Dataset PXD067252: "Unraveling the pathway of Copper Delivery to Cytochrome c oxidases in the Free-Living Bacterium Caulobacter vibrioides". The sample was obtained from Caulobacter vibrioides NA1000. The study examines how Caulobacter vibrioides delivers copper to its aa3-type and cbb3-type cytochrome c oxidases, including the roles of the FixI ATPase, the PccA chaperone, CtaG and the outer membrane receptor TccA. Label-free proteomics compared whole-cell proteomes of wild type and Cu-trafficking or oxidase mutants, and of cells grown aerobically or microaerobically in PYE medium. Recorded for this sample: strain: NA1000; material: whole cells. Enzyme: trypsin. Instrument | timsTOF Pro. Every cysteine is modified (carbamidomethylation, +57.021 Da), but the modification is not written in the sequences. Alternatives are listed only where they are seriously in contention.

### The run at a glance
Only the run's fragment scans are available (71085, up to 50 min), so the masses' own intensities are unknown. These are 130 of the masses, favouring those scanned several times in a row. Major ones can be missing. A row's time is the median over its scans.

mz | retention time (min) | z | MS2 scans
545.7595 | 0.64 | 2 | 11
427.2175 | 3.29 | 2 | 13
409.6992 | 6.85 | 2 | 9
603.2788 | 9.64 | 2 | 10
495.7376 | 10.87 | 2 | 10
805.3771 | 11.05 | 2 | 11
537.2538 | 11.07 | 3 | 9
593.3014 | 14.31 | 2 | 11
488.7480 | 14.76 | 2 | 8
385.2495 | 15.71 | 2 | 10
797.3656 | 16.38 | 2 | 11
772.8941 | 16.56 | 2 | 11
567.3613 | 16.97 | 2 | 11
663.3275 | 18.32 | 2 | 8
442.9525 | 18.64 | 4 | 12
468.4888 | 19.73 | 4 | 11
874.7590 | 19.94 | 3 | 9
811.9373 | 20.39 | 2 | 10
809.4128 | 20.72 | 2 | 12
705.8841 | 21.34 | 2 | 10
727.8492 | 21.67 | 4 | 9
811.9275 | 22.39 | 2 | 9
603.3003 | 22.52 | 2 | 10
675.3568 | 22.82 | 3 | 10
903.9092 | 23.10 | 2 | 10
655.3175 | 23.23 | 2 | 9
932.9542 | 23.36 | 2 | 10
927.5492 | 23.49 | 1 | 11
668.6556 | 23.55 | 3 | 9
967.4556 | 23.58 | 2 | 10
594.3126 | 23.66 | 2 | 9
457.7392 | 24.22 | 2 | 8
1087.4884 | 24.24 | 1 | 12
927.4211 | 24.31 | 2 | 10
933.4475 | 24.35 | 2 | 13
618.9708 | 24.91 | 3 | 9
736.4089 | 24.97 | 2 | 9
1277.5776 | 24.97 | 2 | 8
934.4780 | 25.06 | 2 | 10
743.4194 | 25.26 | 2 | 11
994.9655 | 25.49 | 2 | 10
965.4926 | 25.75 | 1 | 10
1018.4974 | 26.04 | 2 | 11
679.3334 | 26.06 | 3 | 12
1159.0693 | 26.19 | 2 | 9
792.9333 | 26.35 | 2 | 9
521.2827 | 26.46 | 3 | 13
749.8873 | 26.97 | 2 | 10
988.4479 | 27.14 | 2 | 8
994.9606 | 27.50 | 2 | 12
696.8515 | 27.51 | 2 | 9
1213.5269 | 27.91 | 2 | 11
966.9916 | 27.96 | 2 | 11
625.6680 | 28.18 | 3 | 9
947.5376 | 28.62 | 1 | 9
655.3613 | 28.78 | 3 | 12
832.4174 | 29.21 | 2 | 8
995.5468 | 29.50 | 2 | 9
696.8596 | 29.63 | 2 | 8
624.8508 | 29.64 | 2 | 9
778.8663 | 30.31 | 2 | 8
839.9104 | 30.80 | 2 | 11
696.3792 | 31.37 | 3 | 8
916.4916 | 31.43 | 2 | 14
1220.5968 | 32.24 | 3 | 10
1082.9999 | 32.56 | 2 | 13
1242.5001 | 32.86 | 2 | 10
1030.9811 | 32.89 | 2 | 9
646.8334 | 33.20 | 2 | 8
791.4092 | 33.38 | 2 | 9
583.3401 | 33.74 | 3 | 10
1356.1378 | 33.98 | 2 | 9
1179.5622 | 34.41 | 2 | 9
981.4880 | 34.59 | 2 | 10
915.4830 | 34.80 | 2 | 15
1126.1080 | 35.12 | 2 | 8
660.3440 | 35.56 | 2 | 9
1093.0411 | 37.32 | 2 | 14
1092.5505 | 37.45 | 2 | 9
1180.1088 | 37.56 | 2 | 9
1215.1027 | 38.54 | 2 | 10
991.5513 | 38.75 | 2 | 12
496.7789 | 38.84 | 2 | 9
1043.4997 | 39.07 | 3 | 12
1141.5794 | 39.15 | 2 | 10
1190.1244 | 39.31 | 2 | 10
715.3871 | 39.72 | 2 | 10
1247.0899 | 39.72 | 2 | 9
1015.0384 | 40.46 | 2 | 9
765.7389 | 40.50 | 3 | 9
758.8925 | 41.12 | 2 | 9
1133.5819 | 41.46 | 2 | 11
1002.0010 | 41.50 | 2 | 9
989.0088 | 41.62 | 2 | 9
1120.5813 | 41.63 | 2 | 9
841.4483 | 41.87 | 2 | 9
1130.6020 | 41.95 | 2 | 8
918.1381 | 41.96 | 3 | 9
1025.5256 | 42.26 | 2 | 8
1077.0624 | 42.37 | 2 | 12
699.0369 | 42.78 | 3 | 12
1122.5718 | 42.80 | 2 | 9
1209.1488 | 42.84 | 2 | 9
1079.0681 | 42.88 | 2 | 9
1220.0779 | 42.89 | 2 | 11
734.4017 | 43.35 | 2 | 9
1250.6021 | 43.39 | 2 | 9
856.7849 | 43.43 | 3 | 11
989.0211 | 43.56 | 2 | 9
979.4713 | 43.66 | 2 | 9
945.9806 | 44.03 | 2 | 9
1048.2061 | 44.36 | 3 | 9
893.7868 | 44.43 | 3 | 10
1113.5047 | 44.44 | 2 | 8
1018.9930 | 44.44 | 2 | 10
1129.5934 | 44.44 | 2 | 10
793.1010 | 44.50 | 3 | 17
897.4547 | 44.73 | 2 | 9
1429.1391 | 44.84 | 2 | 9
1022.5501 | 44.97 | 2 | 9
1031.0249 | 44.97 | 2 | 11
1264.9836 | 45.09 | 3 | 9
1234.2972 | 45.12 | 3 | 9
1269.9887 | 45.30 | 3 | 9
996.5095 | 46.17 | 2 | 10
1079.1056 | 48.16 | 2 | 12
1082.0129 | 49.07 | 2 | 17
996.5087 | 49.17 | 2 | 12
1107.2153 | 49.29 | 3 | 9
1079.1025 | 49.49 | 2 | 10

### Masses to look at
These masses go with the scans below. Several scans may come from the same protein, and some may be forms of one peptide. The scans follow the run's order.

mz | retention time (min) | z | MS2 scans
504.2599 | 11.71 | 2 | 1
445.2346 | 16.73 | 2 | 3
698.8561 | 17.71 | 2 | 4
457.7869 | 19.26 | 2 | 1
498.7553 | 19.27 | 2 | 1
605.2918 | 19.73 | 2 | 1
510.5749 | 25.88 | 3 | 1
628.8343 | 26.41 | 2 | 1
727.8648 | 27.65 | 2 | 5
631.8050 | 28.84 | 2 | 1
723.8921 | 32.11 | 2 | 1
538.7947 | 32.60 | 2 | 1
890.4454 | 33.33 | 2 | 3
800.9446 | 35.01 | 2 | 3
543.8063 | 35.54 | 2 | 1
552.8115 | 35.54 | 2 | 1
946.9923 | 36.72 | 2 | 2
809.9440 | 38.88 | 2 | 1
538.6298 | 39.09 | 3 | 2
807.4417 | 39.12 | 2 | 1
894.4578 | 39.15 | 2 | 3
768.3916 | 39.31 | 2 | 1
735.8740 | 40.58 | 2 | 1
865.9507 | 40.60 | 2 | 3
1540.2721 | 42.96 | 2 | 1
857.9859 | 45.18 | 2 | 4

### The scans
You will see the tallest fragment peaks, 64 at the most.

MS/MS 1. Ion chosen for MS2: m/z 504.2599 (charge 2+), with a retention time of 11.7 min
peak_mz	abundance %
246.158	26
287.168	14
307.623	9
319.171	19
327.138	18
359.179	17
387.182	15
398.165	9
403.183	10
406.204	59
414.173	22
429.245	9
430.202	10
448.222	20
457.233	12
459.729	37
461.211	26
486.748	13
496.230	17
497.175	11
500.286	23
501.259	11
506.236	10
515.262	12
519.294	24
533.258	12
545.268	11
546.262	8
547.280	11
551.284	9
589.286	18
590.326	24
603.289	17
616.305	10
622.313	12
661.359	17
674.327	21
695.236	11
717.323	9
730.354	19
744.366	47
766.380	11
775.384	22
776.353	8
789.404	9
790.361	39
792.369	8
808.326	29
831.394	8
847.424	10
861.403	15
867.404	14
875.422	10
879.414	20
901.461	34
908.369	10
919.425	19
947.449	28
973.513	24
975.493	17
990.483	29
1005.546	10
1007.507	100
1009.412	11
Leading candidate: no peptide assigned

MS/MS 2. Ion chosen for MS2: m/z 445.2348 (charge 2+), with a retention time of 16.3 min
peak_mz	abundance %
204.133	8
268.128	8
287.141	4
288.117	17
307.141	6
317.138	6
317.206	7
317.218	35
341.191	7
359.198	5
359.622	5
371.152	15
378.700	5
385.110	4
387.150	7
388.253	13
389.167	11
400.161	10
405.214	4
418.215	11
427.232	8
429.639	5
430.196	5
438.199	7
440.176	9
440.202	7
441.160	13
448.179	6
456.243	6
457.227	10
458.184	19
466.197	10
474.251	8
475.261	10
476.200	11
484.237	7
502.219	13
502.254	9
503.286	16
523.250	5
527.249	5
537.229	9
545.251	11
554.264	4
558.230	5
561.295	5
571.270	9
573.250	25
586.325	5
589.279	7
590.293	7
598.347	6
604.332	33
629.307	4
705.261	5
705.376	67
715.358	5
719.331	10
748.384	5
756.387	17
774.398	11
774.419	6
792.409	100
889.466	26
Leading candidate: PSTTDALGK
Estimated confidence: 0.99
Runners-up: nothing close
Annotation: y2 at 204.133, y3 at 317.218, y4 at 388.253, y5 at 503.286, y6 at 604.332, y7 at 705.376, y8 at 792.409, b5 at 502.219, b6 at 573.250, y6-H2O at 586.325, y8-H2O at 774.398, b3-H2O at 268.128, precursor at 889.466, int TDA at 288.117, int TTDA at 389.167

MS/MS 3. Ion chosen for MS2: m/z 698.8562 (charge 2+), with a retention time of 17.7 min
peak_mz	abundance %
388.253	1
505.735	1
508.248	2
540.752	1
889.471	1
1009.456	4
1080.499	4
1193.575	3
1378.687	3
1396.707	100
Relative to scan 2, the neutral mass is about 507.24 Da heavier. Recurring here: scan 2's y4. Moved by the same mass: scan 2's b5 to 1009.456 (b9 here), b6 to 1080.499 (b10 here).
Leading candidate: YTSRPSTTDALGK
Estimated confidence: 0.90
Runners-up: nothing close
Annotation: y4 at 388.253, y9 at 889.471, b4 at 508.248, b9 at 1009.456, b10 at 1080.499, b10²⁺ at 540.752, b11 at 1193.575, precursor at 1396.707

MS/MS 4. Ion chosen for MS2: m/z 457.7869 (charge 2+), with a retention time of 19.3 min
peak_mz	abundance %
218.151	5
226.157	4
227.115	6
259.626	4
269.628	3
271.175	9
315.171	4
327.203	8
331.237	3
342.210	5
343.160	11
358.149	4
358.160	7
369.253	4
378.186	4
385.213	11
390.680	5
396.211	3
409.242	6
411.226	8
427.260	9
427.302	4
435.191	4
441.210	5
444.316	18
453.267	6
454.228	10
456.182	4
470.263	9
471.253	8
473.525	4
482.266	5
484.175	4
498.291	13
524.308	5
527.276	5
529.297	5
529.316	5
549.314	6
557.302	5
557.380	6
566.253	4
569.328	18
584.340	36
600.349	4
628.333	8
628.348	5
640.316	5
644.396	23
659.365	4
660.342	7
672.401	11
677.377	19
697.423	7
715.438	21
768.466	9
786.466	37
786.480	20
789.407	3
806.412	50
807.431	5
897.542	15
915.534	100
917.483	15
Leading candidate: KAAAELLAK
Estimated confidence: 0.99
Runners-up: nothing close
Annotation: y2 at 218.151, y3 at 331.237, y4 at 444.316, y6 at 644.396, y7 at 715.438, y8 at 786.466, b3 at 271.175, b4 at 342.210, b5 at 471.253, b6 at 584.340, b7 at 697.423, b8 at 768.466, b5-NH3 at 454.228, int AAAE at 343.160

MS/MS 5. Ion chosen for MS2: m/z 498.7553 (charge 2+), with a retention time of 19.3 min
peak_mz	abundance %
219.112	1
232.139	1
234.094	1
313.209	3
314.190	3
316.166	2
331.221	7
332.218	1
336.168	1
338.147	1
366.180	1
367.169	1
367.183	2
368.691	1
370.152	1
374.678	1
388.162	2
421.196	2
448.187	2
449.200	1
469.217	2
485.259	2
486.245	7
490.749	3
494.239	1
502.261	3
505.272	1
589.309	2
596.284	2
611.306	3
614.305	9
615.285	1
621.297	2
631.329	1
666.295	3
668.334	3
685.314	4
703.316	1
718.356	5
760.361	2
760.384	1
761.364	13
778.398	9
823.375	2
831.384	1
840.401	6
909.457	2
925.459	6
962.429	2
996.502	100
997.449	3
Leading candidate: AFFQGDRR
Estimated confidence: 0.99
Runners-up: nothing close
Annotation: y2 at 331.221, y5 at 631.329, y5²⁺ at 316.166, y6 at 778.398, y7 at 925.459, b2 at 219.112, b3 at 366.180, b4 at 494.239, b6 at 666.295, y2-H2O at 313.209, y2-NH3 at 314.190, y4-H2O at 485.259, y4-NH3 at 486.245, y5-NH3 at 614.305, y6-H2O at 760.384, y6-NH3 at 761.364, precursor at 996.502

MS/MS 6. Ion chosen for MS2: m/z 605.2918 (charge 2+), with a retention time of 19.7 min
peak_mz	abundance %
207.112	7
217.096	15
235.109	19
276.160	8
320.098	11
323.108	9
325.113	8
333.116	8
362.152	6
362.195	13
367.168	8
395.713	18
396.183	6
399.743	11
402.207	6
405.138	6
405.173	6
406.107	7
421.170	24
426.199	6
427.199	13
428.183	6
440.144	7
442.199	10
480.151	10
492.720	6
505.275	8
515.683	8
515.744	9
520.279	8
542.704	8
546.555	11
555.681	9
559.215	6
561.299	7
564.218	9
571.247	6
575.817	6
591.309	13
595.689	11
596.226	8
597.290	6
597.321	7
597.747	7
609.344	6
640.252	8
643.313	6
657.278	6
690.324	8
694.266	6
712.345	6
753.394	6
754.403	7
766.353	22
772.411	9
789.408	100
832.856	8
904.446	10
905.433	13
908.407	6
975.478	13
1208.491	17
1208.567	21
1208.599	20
Leading candidate: FSADPTAGTNTK
Estimated confidence: 0.85
Runners-up: nothing close
Annotation: y5 at 520.279, y6 at 591.309, y8 at 789.408, y9 at 904.446, y10 at 975.478, b2 at 235.109, b4 at 421.170, b2-H2O at 217.096, a2 at 207.112

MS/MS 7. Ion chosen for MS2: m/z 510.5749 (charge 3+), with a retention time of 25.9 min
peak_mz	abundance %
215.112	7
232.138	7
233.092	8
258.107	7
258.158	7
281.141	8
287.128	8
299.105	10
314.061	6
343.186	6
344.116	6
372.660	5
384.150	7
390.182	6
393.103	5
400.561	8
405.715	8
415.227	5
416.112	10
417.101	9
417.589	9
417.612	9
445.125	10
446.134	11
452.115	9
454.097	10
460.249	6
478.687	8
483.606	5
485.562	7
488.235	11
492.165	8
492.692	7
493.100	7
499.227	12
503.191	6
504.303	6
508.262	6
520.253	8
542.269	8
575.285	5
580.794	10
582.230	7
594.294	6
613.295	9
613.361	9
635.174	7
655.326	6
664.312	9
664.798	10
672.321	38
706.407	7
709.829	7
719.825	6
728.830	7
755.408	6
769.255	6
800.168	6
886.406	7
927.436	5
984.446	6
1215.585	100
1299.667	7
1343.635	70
Leading candidate: GQEGGSWRPDLDGR
Estimated confidence: 0.90
Runners-up: nothing close
Annotation: y2 at 232.138, y4 at 460.249, y5 at 575.285, y6 at 672.321, y11 at 1215.585, y2-NH3 at 215.112, y7-H2O²⁺ at 405.715, y9-H2O²⁺ at 542.269, y12-NH3²⁺ at 664.312, a3 at 287.128

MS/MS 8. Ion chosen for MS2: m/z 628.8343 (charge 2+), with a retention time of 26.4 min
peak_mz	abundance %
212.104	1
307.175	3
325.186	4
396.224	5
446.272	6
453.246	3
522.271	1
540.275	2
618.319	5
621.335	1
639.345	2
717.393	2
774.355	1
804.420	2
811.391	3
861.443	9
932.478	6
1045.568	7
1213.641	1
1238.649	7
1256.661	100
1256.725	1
Leading candidate: QT(-18.01)LAGSVGDTVAR
Estimated confidence: 0.85
Runners-up: nothing close
Annotation: y4 at 446.272, y6 at 618.319, y7 at 717.393, y8 at 804.420, y9 at 861.443, y10 at 932.478, y11 at 1045.568, b2 at 212.104, b3 at 325.186, b4 at 396.224, b5 at 453.246, b6 at 540.275, b7 at 639.345, b9 at 811.391, b3-H2O at 307.175, b6-H2O at 522.271, b7-H2O at 621.335, precursor at 1256.661

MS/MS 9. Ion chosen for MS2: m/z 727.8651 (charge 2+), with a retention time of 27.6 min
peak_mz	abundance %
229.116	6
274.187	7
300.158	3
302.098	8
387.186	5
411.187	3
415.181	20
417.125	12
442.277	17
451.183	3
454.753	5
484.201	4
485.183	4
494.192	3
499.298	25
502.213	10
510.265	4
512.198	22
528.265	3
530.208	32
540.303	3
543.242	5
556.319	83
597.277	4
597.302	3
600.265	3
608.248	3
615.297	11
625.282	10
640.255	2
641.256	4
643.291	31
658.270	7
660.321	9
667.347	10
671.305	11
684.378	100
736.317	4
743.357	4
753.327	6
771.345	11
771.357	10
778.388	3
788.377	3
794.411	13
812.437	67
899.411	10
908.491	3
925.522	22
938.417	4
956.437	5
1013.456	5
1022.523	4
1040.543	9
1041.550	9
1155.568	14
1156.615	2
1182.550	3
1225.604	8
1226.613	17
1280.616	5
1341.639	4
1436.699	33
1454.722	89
Leading candidate: LDADDLQQGGPAVR
Estimated confidence: 0.99
Runners-up: nothing close
Annotation: y2 at 274.187, y4 at 442.277, y5 at 499.298, y6 at 556.319, y7 at 684.378, y8 at 812.437, y9 at 925.522, y10 at 1040.543, y11 at 1155.568, y12 at 1226.613, y13 at 1341.639, b2 at 229.116, b3 at 300.158, b4 at 415.181, b5 at 530.208, b6 at 643.291, b7 at 771.357, b8 at 899.411, b9 at 956.437, b10 at 1013.456, b13 at 1280.616, y7-NH3 at 667.347, y9-NH3 at 908.491, y9-NH3²⁺ at 454.753, y10-H2O at 1022.523, b5-H2O at 512.198, b6-H2O at 625.282, b9-H2O at 938.417, a4 at 387.186, a5 at 502.213, a6 at 615.297, a7 at 743.357, precursor at 1454.722, int DAD at 302.098, int DADD at 417.125, y10 isotope at 1041.550

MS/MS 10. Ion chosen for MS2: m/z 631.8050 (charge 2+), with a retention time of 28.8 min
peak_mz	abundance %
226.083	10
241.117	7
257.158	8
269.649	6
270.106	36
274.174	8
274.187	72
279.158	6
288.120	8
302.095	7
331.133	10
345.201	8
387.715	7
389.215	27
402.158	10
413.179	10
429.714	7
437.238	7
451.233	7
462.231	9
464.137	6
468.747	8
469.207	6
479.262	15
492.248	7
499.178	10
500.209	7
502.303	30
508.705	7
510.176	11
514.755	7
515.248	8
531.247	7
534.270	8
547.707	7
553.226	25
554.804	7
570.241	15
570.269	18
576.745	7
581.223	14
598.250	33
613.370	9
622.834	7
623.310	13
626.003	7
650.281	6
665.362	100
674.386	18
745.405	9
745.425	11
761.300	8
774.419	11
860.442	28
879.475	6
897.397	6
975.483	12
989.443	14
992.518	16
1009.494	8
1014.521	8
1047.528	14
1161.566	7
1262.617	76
Leading candidate: TDANN(-17.03)VYIDVR
Estimated confidence: 0.50
Runners-up: TDAN(-17.03)NVYIDVR (confidence 0.20)
The peaks do not settle the modification site.
Annotation, taking the likeliest candidate: y2 at 274.187, y3 at 389.215, y4 at 502.303, y5 at 665.362, y8 at 975.483, y10 at 1161.566, b3 at 288.120, b4 at 402.158, b5 at 499.178, b6 at 598.250, b7 at 761.300, y2-NH3 at 257.158, y9-H2O²⁺ at 514.755, y9-NH3²⁺ at 515.248, b3-H2O at 270.106, b6-NH3 at 581.223

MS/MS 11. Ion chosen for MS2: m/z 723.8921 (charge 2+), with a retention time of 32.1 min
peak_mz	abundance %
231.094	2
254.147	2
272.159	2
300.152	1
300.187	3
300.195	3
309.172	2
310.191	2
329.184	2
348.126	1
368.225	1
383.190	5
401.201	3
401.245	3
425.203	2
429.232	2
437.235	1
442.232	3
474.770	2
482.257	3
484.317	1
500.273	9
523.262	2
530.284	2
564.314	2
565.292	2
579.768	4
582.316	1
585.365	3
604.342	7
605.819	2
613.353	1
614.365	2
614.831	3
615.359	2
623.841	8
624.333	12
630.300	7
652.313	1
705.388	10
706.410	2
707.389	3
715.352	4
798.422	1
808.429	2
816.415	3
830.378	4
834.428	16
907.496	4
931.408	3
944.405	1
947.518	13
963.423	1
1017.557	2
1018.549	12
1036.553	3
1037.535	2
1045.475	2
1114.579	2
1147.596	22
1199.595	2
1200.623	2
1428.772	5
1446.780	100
Leading candidate: SLVEALETSKVDR
Estimated confidence: 0.99
Runners-up: nothing close
Annotation: y5 at 604.342, y6 at 705.388, y7 at 834.428, y8 at 947.518, y9 at 1018.549, y10 at 1147.596, y11²⁺ at 623.841, b3 at 300.195, b4 at 429.232, b5 at 500.273, b6 at 613.353, y7-H2O at 816.415, y10-H2O²⁺ at 565.292, y11-H2O²⁺ at 614.831, b5-H2O at 482.257, a6 at 585.365, precursor at 1446.780

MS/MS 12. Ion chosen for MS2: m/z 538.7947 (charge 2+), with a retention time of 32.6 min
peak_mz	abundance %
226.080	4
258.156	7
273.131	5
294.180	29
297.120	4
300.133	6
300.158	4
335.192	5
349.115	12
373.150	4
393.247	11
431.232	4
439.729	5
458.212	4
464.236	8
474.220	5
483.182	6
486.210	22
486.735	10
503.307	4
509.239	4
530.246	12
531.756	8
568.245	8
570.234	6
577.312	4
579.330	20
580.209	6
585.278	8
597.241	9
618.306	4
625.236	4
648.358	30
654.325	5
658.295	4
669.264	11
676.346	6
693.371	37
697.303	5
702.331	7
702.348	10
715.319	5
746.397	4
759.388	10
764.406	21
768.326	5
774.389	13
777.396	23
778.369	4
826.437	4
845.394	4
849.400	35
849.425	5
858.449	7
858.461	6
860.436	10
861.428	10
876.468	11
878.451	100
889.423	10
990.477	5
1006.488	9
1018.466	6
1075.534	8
Relative to scan 11, this peptide measures about 370.19 Da lighter. Shifted by that mass: that scan's y6 to 335.192 (y3 here), y7 to 464.236 (y4 here), y8 to 577.312 (y5 here), y9 to 648.358 (y6 here), y10 to 777.396 (y7 here).
Leading candidate: SLVEALETSK
Estimated confidence: 0.90
Runners-up: nothing close
Annotation: y3 at 335.192, y4 at 464.236, y5 at 577.312, y6 at 648.358, y7 at 777.396, y8 at 876.468, y7-H2O at 759.388, y8-H2O at 858.461
Looks chimeric with: AENANWVFK (2+), giving y2 at 294.180, y3 at 393.247, y4 at 579.330, y5 at 693.371, y6 at 764.406, y7 at 878.451

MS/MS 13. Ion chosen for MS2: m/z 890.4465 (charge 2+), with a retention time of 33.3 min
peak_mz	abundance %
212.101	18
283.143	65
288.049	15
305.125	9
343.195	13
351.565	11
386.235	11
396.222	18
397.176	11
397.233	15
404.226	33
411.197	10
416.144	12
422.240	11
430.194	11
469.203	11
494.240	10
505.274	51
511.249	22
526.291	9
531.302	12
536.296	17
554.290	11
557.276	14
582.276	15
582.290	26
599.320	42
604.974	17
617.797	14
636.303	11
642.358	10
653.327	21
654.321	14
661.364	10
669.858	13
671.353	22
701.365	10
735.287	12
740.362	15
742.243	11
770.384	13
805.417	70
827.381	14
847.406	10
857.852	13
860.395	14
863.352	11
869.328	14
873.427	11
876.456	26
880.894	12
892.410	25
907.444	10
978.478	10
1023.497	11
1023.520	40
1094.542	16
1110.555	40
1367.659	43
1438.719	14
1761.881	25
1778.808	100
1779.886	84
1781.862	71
Leading candidate: GALTANAASFAGSGVTASAR
Estimated confidence: 0.90
Runners-up: nothing close
Annotation: y4 at 404.226, y5 at 505.274, y7 at 661.364, y9 at 805.417, y10 at 876.456, y11 at 1023.520, y12 at 1110.555, b4 at 343.195, b7 at 599.320, b5-H2O at 396.222, b6-NH3 at 511.249, b7-NH3 at 582.290, b8-NH3 at 653.327, b9-NH3 at 740.362

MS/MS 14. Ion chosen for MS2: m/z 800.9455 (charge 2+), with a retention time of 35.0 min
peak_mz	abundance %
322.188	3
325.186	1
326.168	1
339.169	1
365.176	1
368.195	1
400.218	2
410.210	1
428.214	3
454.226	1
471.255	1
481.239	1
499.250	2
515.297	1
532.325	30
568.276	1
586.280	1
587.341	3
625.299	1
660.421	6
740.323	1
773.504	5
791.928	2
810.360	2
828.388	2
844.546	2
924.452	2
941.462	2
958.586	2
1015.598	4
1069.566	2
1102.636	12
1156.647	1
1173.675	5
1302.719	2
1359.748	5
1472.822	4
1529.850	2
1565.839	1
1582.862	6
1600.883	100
Leading candidate: AGLGEASGNALKPIFR
Estimated confidence: 0.99
Runners-up: nothing close
Annotation: y2 at 322.188, y4 at 532.325, y5 at 660.421, y6 at 773.504, y7 at 844.546, y8 at 958.586, y9 at 1015.598, y10 at 1102.636, y11 at 1173.675, y11²⁺ at 587.341, y12 at 1302.719, y13 at 1359.748, y14 at 1472.822, y15 at 1529.850, b5 at 428.214, b6 at 499.250, b7 at 586.280, b10 at 828.388, b11 at 941.462, b12 at 1069.566, y4-NH3 at 515.297, y11-NH3 at 1156.647, b5-H2O at 410.210, b6-H2O at 481.239, b7-H2O at 568.276, b8-H2O at 625.299, b9-NH3 at 740.323, b11-NH3 at 924.452, a5 at 400.218, a6 at 471.255, precursor at 1600.883

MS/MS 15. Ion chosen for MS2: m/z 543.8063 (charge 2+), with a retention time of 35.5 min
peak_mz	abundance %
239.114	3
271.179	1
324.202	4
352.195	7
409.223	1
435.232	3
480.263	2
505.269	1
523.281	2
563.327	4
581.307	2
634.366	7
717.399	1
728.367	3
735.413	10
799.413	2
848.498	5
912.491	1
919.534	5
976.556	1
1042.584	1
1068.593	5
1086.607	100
Leading candidate: no reliable match

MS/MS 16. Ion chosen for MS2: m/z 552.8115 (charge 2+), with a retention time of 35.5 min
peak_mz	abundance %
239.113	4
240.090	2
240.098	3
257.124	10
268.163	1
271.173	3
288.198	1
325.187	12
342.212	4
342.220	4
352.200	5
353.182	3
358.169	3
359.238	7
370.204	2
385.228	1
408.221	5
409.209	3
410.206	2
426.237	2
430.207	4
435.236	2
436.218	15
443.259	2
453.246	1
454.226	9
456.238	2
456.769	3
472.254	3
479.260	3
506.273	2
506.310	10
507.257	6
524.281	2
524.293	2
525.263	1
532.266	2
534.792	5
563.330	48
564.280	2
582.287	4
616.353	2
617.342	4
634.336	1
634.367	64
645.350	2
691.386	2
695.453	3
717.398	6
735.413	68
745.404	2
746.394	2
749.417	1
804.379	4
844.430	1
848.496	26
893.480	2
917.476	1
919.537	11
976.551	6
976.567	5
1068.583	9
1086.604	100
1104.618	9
Leading candidate: QGALTAGFALR
Estimated confidence: 0.99
Runners-up: nothing close
Annotation: y2 at 288.198, y3 at 359.238, y4 at 506.310, y5 at 563.330, y6 at 634.367, y7 at 735.413, y8 at 848.496, y9 at 919.537, y10 at 976.551, b3 at 257.124, b4 at 370.204, b8 at 746.394, y2-NH3 at 271.173, y3-NH3 at 342.212, y6-NH3 at 617.342, y7-H2O at 717.398, b3-H2O at 239.113, b3-NH3 at 240.098, b4-H2O at 352.200, b4-NH3 at 353.182, b5-H2O at 453.246, b5-NH3 at 454.226, b6-H2O at 524.281, b6-NH3 at 525.263, b7-NH3 at 582.287, precursor at 1104.618

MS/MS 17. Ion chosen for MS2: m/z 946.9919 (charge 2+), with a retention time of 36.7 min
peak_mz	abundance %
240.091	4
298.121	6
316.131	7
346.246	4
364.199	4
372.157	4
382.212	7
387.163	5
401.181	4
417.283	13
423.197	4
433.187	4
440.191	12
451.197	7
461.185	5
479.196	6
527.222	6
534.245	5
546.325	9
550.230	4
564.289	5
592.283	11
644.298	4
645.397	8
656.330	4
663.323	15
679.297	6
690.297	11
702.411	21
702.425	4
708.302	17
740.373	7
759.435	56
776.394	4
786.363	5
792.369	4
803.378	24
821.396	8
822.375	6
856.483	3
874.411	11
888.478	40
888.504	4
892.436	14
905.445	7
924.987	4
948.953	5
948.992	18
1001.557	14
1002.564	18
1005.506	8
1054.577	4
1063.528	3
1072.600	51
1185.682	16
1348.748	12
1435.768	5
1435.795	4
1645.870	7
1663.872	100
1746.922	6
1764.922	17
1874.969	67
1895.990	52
Leading candidate: AGTPMSYLALEGGVEAAKK
Estimated confidence: 0.99
Runners-up: nothing close
Annotation: y3 at 346.246, y4 at 417.283, y5 at 546.325, y6 at 645.397, y7 at 702.411, y8 at 759.435, y9 at 888.478, y10 at 1001.557, y11 at 1072.600, y12 at 1185.682, y13 at 1348.748, y14 at 1435.768, y16 at 1663.872, y17 at 1764.922, b7 at 708.302, b8 at 821.396, b10 at 1005.506, y16-H2O at 1645.870, y17-H2O at 1746.922, b5-H2O at 440.191, b6-H2O at 527.222, b7-H2O at 690.297, b8-H2O at 803.378, b9-H2O at 874.411, int PMS-H2O at 298.121, int PMS at 316.131, int PMSY at 479.196, int PMSYL at 592.283

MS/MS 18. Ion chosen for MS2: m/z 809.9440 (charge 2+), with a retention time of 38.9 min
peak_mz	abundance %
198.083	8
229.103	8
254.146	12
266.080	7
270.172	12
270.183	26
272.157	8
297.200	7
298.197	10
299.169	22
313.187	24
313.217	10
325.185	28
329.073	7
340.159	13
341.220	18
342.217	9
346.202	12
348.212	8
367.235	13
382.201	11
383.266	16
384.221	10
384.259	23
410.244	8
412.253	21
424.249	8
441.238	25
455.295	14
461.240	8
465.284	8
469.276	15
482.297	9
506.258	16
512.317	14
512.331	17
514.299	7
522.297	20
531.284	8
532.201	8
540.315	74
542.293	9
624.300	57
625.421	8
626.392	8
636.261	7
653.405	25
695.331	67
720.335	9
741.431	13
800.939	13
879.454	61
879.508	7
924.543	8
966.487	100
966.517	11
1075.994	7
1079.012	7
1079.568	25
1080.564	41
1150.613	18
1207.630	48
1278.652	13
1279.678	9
Leading candidate: GLVAAGAISAIAYDQAK
Estimated confidence: 0.99
Runners-up: nothing close
Annotation: y3 at 346.202, y4 at 461.240, y5 at 624.300, y6 at 695.331, y8 at 879.454, y9 at 966.487, y10 at 1079.568, y11 at 1150.613, y12 at 1207.630, y13 at 1278.652, b3 at 270.183, b4 at 341.220, b5 at 412.253, b6 at 469.276, b7 at 540.315, b8 at 653.405, b11 at 924.543, y10-H2O²⁺ at 531.284, b7-H2O at 522.297, a5 at 384.259, a7 at 512.317, precursor-H2O²⁺ at 800.939, int VAAG at 299.169, int AGAI at 313.187

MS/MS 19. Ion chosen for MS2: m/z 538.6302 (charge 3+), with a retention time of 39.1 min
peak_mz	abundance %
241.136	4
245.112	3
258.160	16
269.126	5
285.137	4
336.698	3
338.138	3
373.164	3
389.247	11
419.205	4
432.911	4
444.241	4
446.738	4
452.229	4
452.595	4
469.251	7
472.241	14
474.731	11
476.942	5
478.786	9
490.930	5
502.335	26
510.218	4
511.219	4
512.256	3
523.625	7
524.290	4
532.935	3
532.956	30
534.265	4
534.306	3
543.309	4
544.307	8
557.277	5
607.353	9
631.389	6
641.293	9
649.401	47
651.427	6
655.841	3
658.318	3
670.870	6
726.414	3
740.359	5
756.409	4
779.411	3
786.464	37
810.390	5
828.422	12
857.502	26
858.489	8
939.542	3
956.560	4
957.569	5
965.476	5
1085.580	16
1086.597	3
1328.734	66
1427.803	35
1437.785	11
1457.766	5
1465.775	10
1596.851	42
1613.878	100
Leading candidate: WVDKEVAHFLTLR
Estimated confidence: 0.99
Runners-up: nothing close
Annotation: y3 at 389.247, y4 at 502.335, y5 at 649.401, y6 at 786.464, y7 at 857.502, y8 at 956.560, y8²⁺ at 478.786, y9²⁺ at 543.309, y10²⁺ at 607.353, y11 at 1328.734, y12 at 1427.803, b5 at 658.318, b7 at 828.422, b8 at 965.476, y5-H2O at 631.389, y8-NH3 at 939.542, y9-H2O²⁺ at 534.306, b4-NH3 at 512.256, b5-NH3 at 641.293, b6-NH3 at 740.359, b8-NH3²⁺ at 474.731, a2 at 258.160, precursor-NH3³⁺ at 532.956, precursor at 1613.878, int AHFL at 469.251, int VDKE at 472.241

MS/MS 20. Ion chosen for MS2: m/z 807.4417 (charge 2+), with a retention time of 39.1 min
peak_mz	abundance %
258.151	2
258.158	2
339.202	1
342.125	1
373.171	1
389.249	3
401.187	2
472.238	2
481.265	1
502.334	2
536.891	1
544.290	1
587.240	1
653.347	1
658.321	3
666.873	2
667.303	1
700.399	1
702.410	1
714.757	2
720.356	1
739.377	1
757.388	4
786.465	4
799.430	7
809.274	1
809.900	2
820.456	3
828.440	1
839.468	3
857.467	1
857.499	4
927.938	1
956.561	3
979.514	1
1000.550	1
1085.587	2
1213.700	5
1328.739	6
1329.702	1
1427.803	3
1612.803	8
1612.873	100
The same neutral mass as scan 19, at another charge and at about the same time. Shared peaks include scan 19's b7, y3, y4, y6, y7, y8, y11 and y12.
Leading candidate: WVDKEVAHFLTLR
Estimated confidence: 0.99
Runners-up: nothing close
Annotation: y3 at 389.249, y4 at 502.334, y6 at 786.465, y7 at 857.499, y8 at 956.561, y10 at 1213.700, y11 at 1328.739, y12 at 1427.803, b3 at 401.187, b5 at 658.321, b6 at 757.388, b7 at 828.440, b6-H2O at 739.377, a2 at 258.158, int DKE at 373.171, int VDKE at 472.238

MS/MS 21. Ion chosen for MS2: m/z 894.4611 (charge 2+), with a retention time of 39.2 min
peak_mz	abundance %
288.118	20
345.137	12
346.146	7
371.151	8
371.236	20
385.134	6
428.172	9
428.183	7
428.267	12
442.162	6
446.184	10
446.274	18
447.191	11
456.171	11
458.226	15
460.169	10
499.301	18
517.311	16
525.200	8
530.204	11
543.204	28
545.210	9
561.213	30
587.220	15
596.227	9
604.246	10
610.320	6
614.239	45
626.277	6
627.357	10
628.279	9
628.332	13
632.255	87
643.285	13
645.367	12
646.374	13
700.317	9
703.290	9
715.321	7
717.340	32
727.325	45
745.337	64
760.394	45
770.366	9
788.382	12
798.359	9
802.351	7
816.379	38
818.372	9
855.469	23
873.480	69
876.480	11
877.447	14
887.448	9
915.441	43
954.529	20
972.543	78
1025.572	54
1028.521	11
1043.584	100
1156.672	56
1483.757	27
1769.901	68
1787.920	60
Leading candidate: TGETGDAIAVLDQAGTLR
Estimated confidence: 0.99
Runners-up: nothing close
Annotation: y4 at 446.274, y5 at 517.311, y6 at 645.367, y7 at 760.394, y8 at 873.480, y9 at 972.543, y10 at 1043.584, y11 at 1156.672, b3 at 288.118, b5 at 446.184, b6 at 561.213, b7 at 632.255, b8 at 745.337, b9 at 816.379, b10 at 915.441, b11 at 1028.521, y3-H2O at 371.236, y4-H2O at 428.267, y5-H2O at 499.301, y6-H2O at 627.357, y6-NH3 at 628.332, y8-H2O at 855.469, y9-H2O at 954.529, y10-H2O at 1025.572, y15-NH3 at 1483.757, b4-H2O at 371.151, b5-H2O at 428.183, b6-H2O at 543.204, b7-H2O at 614.239, b8-H2O at 727.325, b9-H2O at 798.359, a8 at 717.340, a9 at 788.382, a10 at 887.448, precursor at 1787.920

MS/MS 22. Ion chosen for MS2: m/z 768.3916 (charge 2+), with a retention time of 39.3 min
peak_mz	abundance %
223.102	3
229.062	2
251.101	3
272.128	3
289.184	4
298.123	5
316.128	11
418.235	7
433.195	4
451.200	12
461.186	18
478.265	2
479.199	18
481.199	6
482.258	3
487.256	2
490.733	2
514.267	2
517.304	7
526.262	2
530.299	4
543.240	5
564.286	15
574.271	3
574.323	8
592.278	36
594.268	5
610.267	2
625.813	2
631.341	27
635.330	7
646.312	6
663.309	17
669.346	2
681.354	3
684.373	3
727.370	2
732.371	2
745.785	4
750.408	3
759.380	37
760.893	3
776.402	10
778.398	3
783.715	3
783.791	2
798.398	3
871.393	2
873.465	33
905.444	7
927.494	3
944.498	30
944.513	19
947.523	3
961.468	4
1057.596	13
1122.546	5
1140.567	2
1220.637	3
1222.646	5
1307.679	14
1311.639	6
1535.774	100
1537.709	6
Leading candidate: PMSYLALEGGVEAAK
Estimated confidence: 0.99
Runners-up: nothing close
Annotation: y3 at 289.184, y4 at 418.235, y5 at 517.304, y6 at 574.323, y7 at 631.341, y9 at 873.465, y10 at 944.498, y11 at 1057.596, y12 at 1220.637, y13 at 1307.679, b3 at 316.128, b4 at 479.199, b5 at 592.278, b6 at 663.309, b7 at 776.402, b8 at 905.444, y10-NH3 at 927.494, b3-H2O at 298.123, b4-H2O at 461.186, b5-H2O at 574.271, a4 at 451.200, a5 at 564.286, precursor-H2O²⁺ at 759.380, precursor at 1535.774, int SY at 251.101

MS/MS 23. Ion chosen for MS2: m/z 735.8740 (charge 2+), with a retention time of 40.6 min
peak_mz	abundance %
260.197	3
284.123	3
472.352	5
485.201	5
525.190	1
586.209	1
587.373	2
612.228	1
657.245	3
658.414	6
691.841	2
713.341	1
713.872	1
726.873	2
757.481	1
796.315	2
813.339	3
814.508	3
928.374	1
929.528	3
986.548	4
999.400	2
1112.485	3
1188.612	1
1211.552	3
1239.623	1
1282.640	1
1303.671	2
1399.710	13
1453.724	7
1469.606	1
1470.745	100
Leading candidate: APDSNGDGVADLVLK
Estimated confidence: 0.99
Runners-up: nothing close
Annotation: y2 at 260.197, y4 at 472.352, y5 at 587.373, y6 at 658.414, y7 at 757.481, y8 at 814.508, y9 at 929.528, y10 at 986.548, y14 at 1399.710, b3 at 284.123, b5 at 485.201, b7 at 657.245, b9 at 813.339, b11 at 999.400, b12 at 1112.485, b13 at 1211.552, y14-NH3²⁺ at 691.841, b6-NH3 at 525.190, b9-NH3 at 796.315, precursor-H2O²⁺ at 726.873, precursor at 1470.745, int PDSNGD at 586.209

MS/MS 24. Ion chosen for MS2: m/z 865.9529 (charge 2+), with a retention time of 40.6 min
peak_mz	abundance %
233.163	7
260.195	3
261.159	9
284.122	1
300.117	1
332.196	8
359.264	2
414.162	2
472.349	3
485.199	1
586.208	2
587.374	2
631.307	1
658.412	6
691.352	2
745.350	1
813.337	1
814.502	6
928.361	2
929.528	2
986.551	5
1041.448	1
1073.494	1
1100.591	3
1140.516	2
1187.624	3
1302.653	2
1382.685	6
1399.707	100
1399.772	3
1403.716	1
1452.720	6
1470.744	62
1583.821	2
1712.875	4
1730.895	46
Relative to scan 23, this peptide measures about 260.16 Da heavier. Recurring here: that scan's y2, y4, y5, y6, y8, y9, y10 and y14. Shifted by that mass: scan 23's b5 to 745.350 (b7 here), b9 to 1073.494 (b11 here).
Leading candidate: FIAPDSNGDGVADLVLK
Estimated confidence: 0.99
Runners-up: nothing close
Annotation: y2 at 260.195, y3 at 359.264, y4 at 472.349, y5 at 587.374, y6 at 658.412, y8 at 814.502, y9 at 929.528, y10 at 986.551, y11 at 1100.591, y12 at 1187.624, y13 at 1302.653, y14 at 1399.707, y15 at 1470.744, y16 at 1583.821, b2 at 261.159, b3 at 332.196, b6 at 631.307, b7 at 745.350, b11 at 1073.494, y14-NH3 at 1382.685, y14-H2O²⁺ at 691.352, y15-H2O at 1452.720, a2 at 233.163, precursor at 1730.895, int APD at 284.122, int PDS at 300.117, int PDSN at 414.162, int PDSNGD at 586.208

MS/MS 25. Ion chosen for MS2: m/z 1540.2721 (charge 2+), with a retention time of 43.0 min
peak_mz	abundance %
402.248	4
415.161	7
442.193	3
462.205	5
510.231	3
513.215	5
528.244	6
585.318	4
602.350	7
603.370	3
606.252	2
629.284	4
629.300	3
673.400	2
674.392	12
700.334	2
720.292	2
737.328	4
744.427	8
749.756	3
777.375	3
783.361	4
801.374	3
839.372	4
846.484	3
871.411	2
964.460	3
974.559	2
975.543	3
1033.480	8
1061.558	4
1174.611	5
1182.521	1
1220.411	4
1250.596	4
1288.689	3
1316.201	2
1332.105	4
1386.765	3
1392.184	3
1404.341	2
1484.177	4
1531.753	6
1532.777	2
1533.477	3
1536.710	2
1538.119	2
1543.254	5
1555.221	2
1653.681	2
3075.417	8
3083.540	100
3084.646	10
Leading candidate: NDGQITATSYEANATGVVLNSGATAASILNR
Estimated confidence: 0.90
Runners-up: nothing close
Annotation: y3 at 402.248, y5 at 602.350, y6 at 673.400, y7 at 744.427, y12 at 1174.611, y14 at 1386.765, b4 at 415.161, b5 at 528.244, b6 at 629.284, b7 at 700.334, b8 at 801.374, b5-H2O at 510.231, b8-H2O at 783.361, precursor-NH3²⁺ at 1531.753

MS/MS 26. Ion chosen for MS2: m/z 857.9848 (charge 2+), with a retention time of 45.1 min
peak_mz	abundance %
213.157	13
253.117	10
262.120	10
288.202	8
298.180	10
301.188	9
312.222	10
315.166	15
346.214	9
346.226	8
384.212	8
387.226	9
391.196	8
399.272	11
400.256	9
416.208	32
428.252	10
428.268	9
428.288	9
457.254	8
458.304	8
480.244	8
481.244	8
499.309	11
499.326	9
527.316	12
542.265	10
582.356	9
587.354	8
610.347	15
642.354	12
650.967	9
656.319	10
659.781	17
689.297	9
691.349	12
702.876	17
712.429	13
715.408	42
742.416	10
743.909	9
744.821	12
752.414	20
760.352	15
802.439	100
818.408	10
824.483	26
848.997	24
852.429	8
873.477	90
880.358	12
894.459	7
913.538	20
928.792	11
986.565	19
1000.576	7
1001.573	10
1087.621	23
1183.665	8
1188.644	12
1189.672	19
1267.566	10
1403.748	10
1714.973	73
Leading candidate: LVVSGATTIASGAELGIR
Estimated confidence: 0.99
Runners-up: nothing close
Annotation: y2 at 288.202, y4 at 458.304, y5 at 587.354, y7 at 715.408, y8 at 802.439, y9 at 873.477, y10 at 986.565, y11 at 1087.621, y12 at 1188.644, y15 at 1403.748, b2 at 213.157, b3 at 312.222, b6 at 527.316, b10 at 913.538, b11 at 1000.576, b7-H2O at 610.347, b9-H2O at 824.483, a6 at 499.326, precursor-H2O²⁺ at 848.997, precursor at 1714.973, int VSGA at 315.166, int ATTI at 387.226

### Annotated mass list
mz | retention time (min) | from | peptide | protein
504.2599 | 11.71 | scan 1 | not assigned | -
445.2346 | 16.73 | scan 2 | PSTTDALGK | Autotransporter protein (A0A0H3C5K7)
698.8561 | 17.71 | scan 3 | YTSRPSTTDALGK | Autotransporter protein (A0A0H3C5K7)
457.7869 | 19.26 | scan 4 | KAAAELLAK | Tetratricopeptide repeat family protein (A0A0H3C7F9)
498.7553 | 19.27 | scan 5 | AFFQGDRR | Autotransporter protein (A0A0H3C5K7)
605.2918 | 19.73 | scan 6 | FSADPTAGTNTK | Autotransporter protein (A0A0H3C5K7)
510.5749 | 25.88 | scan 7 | GQEGGSWRPDLDGR | Tetratricopeptide repeat family protein (A0A0H3C7F9)
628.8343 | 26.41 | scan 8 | QT(-18.01)LAGSVGDTVAR | Autotransporter protein (A0A0H3C5K7)
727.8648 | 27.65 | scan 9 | LDADDLQQGGPAVR | Autotransporter protein (A0A0H3C5K7)
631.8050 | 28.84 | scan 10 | TDANN(-17.03)VYIDVR (uncertain) | Autotransporter protein (A0A0H3C5K7), if the peptide is right
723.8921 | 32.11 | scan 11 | SLVEALETSKVDR | Tetratricopeptide repeat family protein (A0A0H3C7F9)
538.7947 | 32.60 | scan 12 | SLVEALETSK | Tetratricopeptide repeat family protein (A0A0H3C7F9)
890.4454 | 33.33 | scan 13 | GALTANAASFAGSGVTASAR | Autotransporter protein (A0A0H3C5K7)
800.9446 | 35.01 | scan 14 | AGLGEASGNALKPIFR | Tetratricopeptide repeat family protein (A0A0H3C7F9)
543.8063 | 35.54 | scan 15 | not assigned | -
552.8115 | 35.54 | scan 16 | QGALTAGFALR | Autotransporter protein (A0A0H3C5K7)
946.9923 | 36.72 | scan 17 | AGTPMSYLALEGGVEAAKK | Autotransporter protein (A0A0H3C5K7)
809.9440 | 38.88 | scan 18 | GLVAAGAISAIAYDQAK | Periplasmic multidrug efflux lipoprotein (A0A0H3C8Z7)
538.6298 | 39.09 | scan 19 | WVDKEVAHFLTLR | Tetratricopeptide repeat family protein (A0A0H3C7F9)
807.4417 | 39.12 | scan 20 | WVDKEVAHFLTLR | Tetratricopeptide repeat family protein (A0A0H3C7F9)
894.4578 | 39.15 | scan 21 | TGETGDAIAVLDQAGTLR | Autotransporter protein (A0A0H3C5K7)
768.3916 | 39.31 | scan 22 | PMSYLALEGGVEAAK | Autotransporter protein (A0A0H3C5K7)
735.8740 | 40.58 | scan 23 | APDSNGDGVADLVLK | Autotransporter protein (A0A0H3C5K7)
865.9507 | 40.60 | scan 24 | FIAPDSNGDGVADLVLK | Autotransporter protein (A0A0H3C5K7)
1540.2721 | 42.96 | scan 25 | NDGQITATSYEANATGVVLNSGATAASILNR | Autotransporter protein (A0A0H3C5K7)
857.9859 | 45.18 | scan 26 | LVVSGATTIASGAELGIR | Autotransporter protein (A0A0H3C5K7)

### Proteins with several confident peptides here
- Scans 2, 3, 5, 6, 8, 9, 13, 16, 17, 21, 22, 23, 24, 25 and 26: 15 peptides of Autotransporter protein (CCNA_00290, A0A0H3C5K7). These scans cover residues 246-272, 383-433, 457-474, 638-667, 898-922, 1014-1026 and 1042-1071 of its 1085 residues. Scan 10 may belong here too.
- Scans 4, 7, 11, 12, 14, 19 and 20: 6 peptides of Tetratricopeptide repeat family protein (CCNA_01479, A0A0H3C7F9). These scans cover residues 39-54, 92-104, 439-447, 547-560 and 584-596 of its 687 residues.